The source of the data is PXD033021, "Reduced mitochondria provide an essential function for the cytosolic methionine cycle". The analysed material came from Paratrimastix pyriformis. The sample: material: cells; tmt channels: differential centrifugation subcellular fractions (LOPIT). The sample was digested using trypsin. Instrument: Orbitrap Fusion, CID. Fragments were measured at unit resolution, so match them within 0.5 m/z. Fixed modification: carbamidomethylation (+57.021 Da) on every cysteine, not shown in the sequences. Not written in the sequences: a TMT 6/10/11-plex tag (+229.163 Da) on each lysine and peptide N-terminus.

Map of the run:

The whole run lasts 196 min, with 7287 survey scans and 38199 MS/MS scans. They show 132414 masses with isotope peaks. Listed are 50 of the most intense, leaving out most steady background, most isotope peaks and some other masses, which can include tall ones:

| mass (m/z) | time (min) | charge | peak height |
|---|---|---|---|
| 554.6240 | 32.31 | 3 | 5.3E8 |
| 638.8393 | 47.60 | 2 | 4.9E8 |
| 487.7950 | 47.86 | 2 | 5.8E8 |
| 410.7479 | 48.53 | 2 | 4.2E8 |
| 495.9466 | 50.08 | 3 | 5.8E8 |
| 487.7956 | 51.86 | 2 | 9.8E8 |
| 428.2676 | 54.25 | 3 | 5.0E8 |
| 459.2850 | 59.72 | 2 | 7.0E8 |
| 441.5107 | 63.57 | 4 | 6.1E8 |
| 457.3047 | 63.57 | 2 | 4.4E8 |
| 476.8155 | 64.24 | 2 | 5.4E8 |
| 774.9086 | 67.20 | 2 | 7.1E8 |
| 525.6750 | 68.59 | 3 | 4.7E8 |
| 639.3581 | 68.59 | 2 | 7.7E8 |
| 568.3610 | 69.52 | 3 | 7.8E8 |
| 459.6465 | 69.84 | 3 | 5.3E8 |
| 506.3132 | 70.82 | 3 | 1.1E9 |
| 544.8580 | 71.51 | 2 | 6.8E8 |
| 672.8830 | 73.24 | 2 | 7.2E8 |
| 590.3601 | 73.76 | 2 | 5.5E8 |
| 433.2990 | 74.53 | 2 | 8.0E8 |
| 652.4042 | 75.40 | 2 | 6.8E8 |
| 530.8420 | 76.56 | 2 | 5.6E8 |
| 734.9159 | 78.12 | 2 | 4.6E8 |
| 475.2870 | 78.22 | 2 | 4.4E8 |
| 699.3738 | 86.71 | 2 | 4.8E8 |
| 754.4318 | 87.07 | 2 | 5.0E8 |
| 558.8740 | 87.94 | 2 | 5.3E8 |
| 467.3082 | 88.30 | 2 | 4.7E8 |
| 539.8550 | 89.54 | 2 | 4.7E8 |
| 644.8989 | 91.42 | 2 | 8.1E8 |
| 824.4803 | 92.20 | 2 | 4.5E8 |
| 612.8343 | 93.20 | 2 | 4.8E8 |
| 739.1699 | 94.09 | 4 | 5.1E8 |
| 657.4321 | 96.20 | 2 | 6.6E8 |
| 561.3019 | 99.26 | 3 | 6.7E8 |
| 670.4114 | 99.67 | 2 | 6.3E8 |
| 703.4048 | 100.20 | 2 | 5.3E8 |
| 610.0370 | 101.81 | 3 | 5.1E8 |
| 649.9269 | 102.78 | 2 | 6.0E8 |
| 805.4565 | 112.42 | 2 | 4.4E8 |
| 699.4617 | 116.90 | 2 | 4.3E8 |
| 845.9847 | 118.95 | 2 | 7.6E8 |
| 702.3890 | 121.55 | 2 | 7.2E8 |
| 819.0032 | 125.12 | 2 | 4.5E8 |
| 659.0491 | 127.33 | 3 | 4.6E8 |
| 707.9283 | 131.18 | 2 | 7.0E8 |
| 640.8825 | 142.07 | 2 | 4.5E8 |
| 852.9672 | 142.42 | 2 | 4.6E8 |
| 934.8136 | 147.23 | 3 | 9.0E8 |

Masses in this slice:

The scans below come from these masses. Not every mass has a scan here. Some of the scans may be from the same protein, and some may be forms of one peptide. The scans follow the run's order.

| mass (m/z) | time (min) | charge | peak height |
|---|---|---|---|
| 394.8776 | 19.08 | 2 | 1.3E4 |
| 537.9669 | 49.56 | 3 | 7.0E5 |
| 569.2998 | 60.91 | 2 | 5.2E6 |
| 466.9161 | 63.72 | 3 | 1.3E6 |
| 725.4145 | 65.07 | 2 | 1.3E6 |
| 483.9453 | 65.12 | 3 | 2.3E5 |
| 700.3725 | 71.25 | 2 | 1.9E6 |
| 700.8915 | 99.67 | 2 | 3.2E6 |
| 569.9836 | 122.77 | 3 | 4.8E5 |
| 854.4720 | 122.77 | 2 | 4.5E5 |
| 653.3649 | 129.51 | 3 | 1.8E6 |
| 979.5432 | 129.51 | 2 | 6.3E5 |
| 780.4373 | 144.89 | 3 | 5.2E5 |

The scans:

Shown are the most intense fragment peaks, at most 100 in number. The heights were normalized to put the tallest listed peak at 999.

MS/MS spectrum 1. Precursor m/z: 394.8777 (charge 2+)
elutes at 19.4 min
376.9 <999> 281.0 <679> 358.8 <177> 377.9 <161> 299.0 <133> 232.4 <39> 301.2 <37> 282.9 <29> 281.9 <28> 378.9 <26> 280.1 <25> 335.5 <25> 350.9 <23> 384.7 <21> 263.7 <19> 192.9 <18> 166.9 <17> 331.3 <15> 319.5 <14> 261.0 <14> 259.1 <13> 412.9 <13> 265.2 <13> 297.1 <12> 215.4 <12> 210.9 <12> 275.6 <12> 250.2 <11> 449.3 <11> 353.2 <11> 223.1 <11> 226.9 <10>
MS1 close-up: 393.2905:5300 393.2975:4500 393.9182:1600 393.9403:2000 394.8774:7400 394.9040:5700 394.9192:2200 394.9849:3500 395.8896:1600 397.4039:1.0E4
Proposed sequence: no reliable match

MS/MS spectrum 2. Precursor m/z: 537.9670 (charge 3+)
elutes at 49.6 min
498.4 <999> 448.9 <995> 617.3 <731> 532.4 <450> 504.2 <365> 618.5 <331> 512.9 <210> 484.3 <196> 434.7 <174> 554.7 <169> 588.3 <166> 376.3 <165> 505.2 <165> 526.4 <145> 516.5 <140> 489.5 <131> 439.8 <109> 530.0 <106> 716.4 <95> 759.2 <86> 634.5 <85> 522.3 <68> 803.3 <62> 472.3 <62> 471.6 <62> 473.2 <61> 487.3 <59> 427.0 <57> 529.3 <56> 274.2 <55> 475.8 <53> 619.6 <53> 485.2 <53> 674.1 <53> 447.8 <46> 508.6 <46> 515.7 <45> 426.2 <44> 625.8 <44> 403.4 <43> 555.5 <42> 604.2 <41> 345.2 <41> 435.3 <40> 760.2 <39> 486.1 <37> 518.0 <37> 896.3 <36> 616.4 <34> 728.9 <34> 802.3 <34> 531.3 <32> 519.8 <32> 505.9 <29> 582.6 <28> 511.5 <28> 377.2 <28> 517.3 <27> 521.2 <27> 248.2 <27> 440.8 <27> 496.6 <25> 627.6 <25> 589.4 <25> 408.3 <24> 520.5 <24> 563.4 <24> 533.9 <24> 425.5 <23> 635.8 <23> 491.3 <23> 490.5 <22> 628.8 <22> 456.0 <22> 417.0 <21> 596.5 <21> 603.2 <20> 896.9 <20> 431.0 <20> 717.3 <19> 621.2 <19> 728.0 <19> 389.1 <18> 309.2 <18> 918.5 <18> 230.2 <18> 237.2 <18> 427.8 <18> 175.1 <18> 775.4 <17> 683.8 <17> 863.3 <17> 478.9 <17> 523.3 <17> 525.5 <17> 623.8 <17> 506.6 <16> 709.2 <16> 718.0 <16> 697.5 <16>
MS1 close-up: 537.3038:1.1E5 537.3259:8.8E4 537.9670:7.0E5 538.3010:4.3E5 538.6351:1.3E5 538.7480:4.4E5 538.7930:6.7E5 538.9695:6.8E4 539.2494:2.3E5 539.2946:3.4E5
Proposed sequence: DQN[+0.9840]GNHVIQK (0.98)
From: Pumilio 5 (PAPYR_7762, A0ABQ8UDS5)
Ions assigned:
ion	m/z
b1	345.2
y1	376.3
y1+i	377.2
b6-18(2+)	439.8
b6(2+)	448.9
y6(2+)	484.3
b7(2+)	498.4
y2	504.2
y2+i	505.2
y7(2+)	512.9
b8(2+)	554.7
b3	588.3
b3+i	589.4
y3	617.3
y3+i	618.5
y9(2+)	634.5
y4	716.4
y4+i	717.3
b5	759.2
b5+i	760.2
b6	896.3

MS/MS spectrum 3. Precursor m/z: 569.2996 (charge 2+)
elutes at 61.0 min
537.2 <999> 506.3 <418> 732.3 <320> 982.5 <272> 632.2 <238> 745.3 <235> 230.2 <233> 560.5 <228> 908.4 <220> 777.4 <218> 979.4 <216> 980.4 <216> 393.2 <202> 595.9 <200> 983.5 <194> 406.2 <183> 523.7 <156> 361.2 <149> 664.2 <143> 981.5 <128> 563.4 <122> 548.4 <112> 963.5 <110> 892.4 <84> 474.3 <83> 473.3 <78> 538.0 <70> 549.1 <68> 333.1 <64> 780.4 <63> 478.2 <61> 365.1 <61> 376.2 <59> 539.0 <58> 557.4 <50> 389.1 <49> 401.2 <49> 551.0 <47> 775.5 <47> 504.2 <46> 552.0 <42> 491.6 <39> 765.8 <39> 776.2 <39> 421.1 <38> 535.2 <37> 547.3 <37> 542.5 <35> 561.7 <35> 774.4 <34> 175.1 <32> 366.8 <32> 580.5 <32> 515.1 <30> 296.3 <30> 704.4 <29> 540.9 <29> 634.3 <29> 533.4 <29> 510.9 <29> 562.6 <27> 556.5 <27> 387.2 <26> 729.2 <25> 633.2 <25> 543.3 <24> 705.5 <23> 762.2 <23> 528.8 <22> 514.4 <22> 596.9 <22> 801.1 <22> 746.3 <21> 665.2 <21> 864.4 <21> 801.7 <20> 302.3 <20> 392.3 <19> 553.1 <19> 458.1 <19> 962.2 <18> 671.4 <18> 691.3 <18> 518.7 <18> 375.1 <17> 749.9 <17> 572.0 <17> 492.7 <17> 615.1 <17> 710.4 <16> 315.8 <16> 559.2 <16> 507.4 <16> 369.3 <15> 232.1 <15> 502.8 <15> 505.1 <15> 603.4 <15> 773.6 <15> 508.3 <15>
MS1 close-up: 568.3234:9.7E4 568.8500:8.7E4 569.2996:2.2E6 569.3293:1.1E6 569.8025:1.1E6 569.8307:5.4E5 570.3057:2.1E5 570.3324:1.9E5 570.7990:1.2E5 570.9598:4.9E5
Proposed sequence: YLPECAR (0.99)
From: Uncharacterized protein (PAPYR_8580, A0ABQ8UAE2)
Ions assigned:
ion	m/z
y1	175.1
a1	365.1
y3-17	389.1
b1	393.2
y3	406.2
a2	478.2
b2	506.3
b2+i	507.4
y4	535.2
p-18(2+)	560.5
y5	632.2
y5+i	633.2
a4	704.4
b4	732.3
y6	745.3
y6+i	746.3
a5	864.4
b5	892.4
b6	963.5

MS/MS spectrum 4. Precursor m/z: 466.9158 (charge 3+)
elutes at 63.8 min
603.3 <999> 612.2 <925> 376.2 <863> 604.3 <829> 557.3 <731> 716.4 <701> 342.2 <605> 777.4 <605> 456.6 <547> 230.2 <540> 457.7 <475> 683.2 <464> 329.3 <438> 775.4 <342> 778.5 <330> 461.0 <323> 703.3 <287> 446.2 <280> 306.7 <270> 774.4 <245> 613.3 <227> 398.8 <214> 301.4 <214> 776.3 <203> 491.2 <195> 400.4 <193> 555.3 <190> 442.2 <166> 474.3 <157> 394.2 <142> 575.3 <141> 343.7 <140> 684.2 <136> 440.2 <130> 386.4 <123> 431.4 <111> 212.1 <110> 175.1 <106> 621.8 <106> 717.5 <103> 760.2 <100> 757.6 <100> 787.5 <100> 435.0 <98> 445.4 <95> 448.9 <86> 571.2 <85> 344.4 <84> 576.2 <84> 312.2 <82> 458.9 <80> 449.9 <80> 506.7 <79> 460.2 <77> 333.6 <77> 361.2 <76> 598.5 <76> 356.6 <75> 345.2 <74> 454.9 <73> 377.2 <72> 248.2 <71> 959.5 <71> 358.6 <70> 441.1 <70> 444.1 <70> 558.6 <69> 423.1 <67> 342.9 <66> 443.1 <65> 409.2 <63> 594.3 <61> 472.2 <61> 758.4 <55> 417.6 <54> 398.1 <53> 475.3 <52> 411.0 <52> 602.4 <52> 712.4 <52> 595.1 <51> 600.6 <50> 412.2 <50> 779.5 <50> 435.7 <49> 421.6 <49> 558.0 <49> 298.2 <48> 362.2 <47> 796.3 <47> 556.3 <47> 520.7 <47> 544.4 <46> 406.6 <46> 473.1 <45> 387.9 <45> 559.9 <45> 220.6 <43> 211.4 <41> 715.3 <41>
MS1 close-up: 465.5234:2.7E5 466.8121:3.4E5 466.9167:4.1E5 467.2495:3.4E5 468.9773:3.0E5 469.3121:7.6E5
Proposed sequence: MLEIAGDQHR (0.99)
From: Pumilio 5 (PAPYR_7762, A0ABQ8UDS5)
Ions assigned:
ion	m/z
y1	175.1
y5(2+)	306.7
y2	312.2
y6(2+)	342.2
b1	361.2
b5(2+)	394.2
y7(2+)	398.8
y3	440.2
a2	446.2
p-18(3+)	461.0
b2	474.3
b2+i	475.3
y4	555.3
y4+i	556.3
a3	575.3
b3	603.3
y5	612.2
y5+i	613.3
y6	683.2
y6+i	684.2
b4	716.4
b4+i	717.5
b5	787.5
y7	796.3
b7	959.5

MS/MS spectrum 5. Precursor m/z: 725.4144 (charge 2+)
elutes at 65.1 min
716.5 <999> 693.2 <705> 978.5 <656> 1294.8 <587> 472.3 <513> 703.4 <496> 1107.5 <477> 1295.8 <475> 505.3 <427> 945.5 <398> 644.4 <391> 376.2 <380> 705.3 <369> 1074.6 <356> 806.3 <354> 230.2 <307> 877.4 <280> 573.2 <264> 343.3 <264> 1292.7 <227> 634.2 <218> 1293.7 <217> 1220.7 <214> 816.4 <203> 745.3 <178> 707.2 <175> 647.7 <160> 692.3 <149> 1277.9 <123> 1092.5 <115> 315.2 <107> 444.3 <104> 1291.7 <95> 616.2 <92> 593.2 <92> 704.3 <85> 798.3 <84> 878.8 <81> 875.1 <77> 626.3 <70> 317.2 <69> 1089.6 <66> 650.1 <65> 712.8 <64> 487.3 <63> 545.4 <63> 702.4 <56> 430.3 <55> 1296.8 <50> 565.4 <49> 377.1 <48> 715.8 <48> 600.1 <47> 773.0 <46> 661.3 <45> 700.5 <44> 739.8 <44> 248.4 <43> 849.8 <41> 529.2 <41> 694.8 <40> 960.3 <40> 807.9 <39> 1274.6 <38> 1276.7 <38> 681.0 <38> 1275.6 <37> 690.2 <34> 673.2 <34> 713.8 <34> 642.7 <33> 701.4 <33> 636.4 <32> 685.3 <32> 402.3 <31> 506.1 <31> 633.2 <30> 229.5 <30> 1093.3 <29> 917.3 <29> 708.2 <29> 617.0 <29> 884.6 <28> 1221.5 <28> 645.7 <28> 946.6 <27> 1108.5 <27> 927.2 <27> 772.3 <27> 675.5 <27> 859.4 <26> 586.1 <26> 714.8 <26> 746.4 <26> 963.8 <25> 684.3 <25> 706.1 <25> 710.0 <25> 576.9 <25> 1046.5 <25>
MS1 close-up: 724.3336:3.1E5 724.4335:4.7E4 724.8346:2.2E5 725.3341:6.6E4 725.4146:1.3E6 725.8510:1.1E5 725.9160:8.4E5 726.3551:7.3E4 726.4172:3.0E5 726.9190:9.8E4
Proposed sequence: LETATAEEK (0.99)
From: Pumilio 5 (PAPYR_7762, A0ABQ8UDS5)
Ions assigned:
ion	m/z
a1	315.2
b1	343.3
y1	376.2
y1+i	377.1
a2	444.3
b2	472.3
y2-18	487.3
y2	505.3
b3	573.2
b4-18	626.3
y3	634.2
b4	644.4
y4	705.3
y4+i	706.1
p-18(2+)	716.5
b5	745.3
b5+i	746.4
b6-18	798.3
y5	806.3
b6	816.4
y6-18	859.4
y6	877.4
b7	945.5
b7+i	946.6
y7	978.5
b8	1074.6
y8-18	1089.6
y8	1107.5
y8+i	1108.5

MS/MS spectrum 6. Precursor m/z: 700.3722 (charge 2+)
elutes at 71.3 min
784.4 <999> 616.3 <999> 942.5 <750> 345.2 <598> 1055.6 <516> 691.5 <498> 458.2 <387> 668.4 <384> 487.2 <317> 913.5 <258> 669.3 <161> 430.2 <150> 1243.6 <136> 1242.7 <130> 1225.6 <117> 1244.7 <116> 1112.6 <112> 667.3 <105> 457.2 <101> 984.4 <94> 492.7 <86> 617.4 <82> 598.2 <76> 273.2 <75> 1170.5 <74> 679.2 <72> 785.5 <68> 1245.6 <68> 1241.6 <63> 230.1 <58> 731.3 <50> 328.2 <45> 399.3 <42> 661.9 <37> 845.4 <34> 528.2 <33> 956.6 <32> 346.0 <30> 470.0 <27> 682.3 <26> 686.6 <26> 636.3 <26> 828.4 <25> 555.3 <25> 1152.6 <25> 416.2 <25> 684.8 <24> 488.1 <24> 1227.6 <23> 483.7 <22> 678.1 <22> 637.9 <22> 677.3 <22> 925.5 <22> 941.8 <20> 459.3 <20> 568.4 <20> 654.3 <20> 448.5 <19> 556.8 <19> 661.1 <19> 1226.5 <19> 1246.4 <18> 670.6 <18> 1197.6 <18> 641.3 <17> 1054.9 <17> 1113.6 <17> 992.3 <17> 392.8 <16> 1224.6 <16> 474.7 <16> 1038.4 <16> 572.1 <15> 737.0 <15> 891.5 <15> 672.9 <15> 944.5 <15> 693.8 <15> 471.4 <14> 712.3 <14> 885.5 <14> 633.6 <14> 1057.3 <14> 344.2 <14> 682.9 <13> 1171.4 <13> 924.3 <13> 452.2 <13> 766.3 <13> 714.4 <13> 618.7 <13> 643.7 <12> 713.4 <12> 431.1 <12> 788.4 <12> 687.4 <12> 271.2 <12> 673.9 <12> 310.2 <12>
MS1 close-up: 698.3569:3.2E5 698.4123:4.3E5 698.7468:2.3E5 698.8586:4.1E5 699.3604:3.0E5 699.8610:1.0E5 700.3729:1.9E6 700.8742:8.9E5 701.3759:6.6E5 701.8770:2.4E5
Proposed sequence: DLPNDEAAGLR (0.99)
From: Ubiquitin-like domain-containing protein (PAPYR_2888, A0ABQ8UT11)
Ions assigned:
ion	m/z
y3-17	328.2
y3 or b1	345.2
y4-17	399.3
y4	416.2
a2	430.2
b2	458.2
b2+i	459.3
y5	487.2
y5+i	488.1
b3	555.3
y6-18	598.2
y6	616.3
y6+i	617.4
p-18(2+)	691.5
y7	731.3
b5	784.4
b5+i	785.5
y8-17	828.4
y8	845.4
b6	913.5
y9-17	925.5
y9	942.5
b7	984.4
y10	1055.6
b9	1112.6
b9+i	1113.6
b10	1225.6
b10+i	1226.5

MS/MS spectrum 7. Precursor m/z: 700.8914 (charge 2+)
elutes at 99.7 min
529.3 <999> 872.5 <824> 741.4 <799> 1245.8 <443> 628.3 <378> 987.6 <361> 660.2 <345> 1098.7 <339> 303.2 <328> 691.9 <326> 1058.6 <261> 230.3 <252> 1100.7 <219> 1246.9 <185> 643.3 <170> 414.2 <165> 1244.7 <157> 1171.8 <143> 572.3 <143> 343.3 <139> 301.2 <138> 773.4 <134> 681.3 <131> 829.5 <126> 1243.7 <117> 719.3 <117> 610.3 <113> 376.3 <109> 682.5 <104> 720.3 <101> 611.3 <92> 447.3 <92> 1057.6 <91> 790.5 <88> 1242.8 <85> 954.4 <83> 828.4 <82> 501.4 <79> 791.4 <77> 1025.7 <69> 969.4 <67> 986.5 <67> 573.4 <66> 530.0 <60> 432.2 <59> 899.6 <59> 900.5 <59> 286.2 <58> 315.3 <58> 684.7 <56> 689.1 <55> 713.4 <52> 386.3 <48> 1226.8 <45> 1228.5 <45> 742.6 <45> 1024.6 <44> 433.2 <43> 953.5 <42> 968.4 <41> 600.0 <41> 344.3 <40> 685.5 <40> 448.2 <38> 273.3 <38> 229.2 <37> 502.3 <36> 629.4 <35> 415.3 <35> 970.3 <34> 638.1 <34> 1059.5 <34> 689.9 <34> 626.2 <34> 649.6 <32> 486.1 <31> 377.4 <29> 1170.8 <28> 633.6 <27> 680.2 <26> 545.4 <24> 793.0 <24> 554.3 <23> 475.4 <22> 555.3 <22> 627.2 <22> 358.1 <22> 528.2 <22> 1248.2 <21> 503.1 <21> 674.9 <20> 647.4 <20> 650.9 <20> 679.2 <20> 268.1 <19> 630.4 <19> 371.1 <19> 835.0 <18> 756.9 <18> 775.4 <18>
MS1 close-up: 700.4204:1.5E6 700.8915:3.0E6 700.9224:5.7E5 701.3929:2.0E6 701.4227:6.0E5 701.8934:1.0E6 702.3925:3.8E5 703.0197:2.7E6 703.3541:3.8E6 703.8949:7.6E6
Proposed sequence: ALDVIPMEQR (0.98)
From: Pumilio 5 (PAPYR_7762, A0ABQ8UDS5)
Ions assigned:
ion	m/z
a1	273.3
y2-17	286.2
b1	301.2
y2	303.2
a2	386.3
b2	414.2
y3	432.2
a3	501.4
b3	529.3
b4-18	610.3
b4	628.3
b4+i	629.4
y5-17	643.3
y5	660.2
p-18(2+)	691.9
b5	741.4
b5+i	742.6
y6	773.4
y7	872.5
y8	987.6
b8	1098.7
y9	1100.7
b9	1226.8

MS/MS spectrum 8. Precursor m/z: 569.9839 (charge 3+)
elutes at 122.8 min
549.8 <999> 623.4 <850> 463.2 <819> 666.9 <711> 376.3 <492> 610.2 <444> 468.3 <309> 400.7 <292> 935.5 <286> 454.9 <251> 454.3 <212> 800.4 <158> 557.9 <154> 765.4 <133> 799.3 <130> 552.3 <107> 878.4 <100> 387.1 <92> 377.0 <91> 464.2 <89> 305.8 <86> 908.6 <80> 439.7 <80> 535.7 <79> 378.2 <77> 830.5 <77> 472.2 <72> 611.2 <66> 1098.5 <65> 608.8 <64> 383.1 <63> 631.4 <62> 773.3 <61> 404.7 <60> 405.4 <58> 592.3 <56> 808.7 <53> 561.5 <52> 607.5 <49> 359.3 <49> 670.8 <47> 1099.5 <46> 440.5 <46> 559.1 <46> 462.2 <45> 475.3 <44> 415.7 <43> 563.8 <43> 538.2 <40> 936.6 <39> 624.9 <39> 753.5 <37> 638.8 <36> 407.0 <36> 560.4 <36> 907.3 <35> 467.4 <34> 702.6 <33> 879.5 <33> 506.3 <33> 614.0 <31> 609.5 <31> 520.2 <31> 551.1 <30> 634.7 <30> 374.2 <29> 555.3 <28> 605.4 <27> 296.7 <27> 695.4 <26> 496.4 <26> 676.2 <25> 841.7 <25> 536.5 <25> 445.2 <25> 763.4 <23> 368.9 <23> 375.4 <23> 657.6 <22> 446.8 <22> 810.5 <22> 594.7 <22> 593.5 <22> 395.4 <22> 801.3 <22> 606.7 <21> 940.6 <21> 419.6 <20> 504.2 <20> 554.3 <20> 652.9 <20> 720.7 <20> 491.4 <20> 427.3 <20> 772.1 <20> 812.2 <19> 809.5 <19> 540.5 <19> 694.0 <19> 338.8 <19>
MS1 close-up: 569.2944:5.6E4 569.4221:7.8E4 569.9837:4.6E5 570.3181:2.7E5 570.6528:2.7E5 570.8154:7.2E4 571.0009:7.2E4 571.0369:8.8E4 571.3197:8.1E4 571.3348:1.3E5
Proposed sequence: EFTSALGYFSK (0.99)
From: Trafficking protein particle complex subunit 11 (PAPYR_5933, A0ABQ8UGJ9)
Ions assigned:
ion	m/z
y3(2+)	305.8
y1	376.3
y4(2+)	387.1
b6(2+)	439.7
y2	463.2
y2+i	464.2
b7(2+)	468.3
b2	506.3
b8(2+)	549.8
y3	610.2
y3+i	611.2
b9(2+)	623.4
b10(2+)	666.9
b5	765.4
y4	773.3
y5	830.5
b6	878.4
b6+i	879.5
b7	935.5
b7+i	936.6
b8	1098.5
b8+i	1099.5

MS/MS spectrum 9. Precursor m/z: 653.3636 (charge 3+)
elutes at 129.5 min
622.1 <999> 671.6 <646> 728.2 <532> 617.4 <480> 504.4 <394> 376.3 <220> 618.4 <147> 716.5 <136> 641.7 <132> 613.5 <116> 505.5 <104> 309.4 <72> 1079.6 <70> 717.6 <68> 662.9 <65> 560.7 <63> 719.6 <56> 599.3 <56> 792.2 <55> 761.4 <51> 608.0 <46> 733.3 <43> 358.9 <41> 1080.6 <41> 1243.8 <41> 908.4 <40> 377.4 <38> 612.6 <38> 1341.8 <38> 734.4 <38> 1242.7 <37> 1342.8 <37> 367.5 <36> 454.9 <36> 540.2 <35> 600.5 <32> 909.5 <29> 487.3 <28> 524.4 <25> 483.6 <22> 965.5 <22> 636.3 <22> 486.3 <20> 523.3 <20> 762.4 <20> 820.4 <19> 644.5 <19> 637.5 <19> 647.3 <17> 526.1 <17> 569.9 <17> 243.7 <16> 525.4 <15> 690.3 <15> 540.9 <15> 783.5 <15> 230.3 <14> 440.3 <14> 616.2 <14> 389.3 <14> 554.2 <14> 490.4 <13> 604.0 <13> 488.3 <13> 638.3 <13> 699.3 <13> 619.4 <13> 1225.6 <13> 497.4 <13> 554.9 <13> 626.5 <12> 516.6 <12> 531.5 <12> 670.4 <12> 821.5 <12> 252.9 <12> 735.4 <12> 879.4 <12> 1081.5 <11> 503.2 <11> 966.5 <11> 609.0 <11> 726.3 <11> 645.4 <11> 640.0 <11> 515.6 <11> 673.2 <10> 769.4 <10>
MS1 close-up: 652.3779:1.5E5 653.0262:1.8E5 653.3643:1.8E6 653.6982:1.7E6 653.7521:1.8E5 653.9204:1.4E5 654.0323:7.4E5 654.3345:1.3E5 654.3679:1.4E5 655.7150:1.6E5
Proposed sequence: LMTDAFGNYVIQK (0.99)
From: Pumilio 5 (PAPYR_7762, A0ABQ8UDS5)
Ions assigned:
ion	m/z
y3(2+)	309.4
y4(2+)	358.9
y1	376.3
y1+i	377.4
b6(2+)	454.9
y2-18	486.3
y2-17	487.3
y2	504.4
y2+i	505.5
b8(2+)	540.2
y3	617.4
y3+i	618.4
b9(2+)	622.1
b10(2+)	671.6
y4	716.5
y4+i	717.6
b11(2+)	728.2
b5	761.4
b5+i	762.4
b6	908.4
b6+i	909.5
b7	965.5
b7+i	966.5
b8	1079.6
b8+i	1080.6
b9	1242.7
b10	1341.8
b10+i	1342.8

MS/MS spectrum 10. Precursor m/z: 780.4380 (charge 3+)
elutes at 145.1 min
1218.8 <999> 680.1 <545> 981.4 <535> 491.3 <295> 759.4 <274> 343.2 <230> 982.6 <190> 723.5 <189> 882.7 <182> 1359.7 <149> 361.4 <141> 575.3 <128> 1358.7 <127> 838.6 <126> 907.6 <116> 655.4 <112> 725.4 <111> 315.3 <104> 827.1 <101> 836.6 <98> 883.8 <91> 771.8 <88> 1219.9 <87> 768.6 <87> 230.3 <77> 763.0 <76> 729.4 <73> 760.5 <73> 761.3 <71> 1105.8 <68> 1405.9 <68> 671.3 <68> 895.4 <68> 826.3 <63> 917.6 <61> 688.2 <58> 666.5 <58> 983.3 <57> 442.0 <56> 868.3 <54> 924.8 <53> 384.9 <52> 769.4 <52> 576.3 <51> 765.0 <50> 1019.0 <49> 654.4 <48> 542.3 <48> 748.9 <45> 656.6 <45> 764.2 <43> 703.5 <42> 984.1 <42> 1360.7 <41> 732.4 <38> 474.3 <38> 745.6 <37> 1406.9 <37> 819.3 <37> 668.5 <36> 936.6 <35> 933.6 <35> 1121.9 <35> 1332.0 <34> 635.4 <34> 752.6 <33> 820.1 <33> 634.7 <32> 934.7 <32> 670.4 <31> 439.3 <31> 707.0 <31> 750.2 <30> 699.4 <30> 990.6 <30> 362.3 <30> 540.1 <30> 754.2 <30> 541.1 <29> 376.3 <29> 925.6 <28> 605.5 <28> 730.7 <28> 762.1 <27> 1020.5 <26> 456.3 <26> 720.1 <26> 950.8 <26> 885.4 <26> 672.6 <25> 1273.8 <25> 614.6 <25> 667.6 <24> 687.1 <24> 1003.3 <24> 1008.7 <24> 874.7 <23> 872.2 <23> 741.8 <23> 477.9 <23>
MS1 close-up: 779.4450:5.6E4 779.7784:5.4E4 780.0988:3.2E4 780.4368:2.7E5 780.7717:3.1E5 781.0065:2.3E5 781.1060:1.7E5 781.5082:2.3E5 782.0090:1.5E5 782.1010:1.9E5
Proposed sequence: LQAILNVPADQQMLTLGER (0.99)
From: Ubiquitin-like domain-containing protein (PAPYR_2888, A0ABQ8UT11)
Ions assigned:
ion	m/z
a1	315.3
b1 or y3-18	343.2
y3	361.4
y3+i	362.3
y4-18	456.3
b7(2+)	491.3
b3	542.3
y5	575.3
y5+i	576.3
b4	655.4
b4+i	656.6
y6-18	670.4
y12(2+)	680.1
y13(2+)	729.4
b5	768.6
b5+i	769.4
y7	819.3
b6	882.7
b6+i	883.8
b7 or b16-18(2+)	981.4
y12	1358.7

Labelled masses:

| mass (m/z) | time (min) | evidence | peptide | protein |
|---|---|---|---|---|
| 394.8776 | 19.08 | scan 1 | unknown | - |
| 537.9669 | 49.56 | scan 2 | DQN[+0.9840]GNHVIQK | Pumilio 5 (A0ABQ8UDS5) |
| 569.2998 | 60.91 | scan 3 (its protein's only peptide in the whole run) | YLPECAR | Uncharacterized protein (A0ABQ8UAE2) (rests on one peptide) |
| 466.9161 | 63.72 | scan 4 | MLEIAGDQHR | Pumilio 5 (A0ABQ8UDS5) |
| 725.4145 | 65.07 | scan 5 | LETATAEEK | Pumilio 5 (A0ABQ8UDS5) |
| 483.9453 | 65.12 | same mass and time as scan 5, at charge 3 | LETATAEEK | Pumilio 5 (A0ABQ8UDS5) |
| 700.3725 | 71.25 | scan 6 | DLPNDEAAGLR | Ubiquitin-like domain-containing protein (A0ABQ8UT11) |
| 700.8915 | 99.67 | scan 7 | ALDVIPMEQR | Pumilio 5 (A0ABQ8UDS5) |
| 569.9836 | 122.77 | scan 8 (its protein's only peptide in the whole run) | EFTSALGYFSK | Trafficking protein particle complex subunit 11 (A0ABQ8UGJ9) (rests on one peptide) |
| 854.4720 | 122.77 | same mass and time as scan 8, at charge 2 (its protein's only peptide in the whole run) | EFTSALGYFSK | Trafficking protein particle complex subunit 11 (A0ABQ8UGJ9) (rests on one peptide) |
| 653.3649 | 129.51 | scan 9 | LMTDAFGNYVIQK | Pumilio 5 (A0ABQ8UDS5) |
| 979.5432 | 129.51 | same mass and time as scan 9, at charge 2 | LMTDAFGNYVIQK | Pumilio 5 (A0ABQ8UDS5) |
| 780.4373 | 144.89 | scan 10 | LQAILNVPADQQMLTLGER | Ubiquitin-like domain-containing protein (A0ABQ8UT11) |

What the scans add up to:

- Scans 2, 4, 5, 7 and 9: 5 peptides of Pumilio 5 (PAPYR_7762, A0ABQ8UDS5). These scans cover residues 554-562, 576-588, 625-634, 651-660 and 829-838 of its 916 residues.
- Scans 6 and 10: 2 peptides of Ubiquitin-like domain-containing protein (PAPYR_2888, A0ABQ8UT11). These scans cover residues 55-84 of its 115 residues.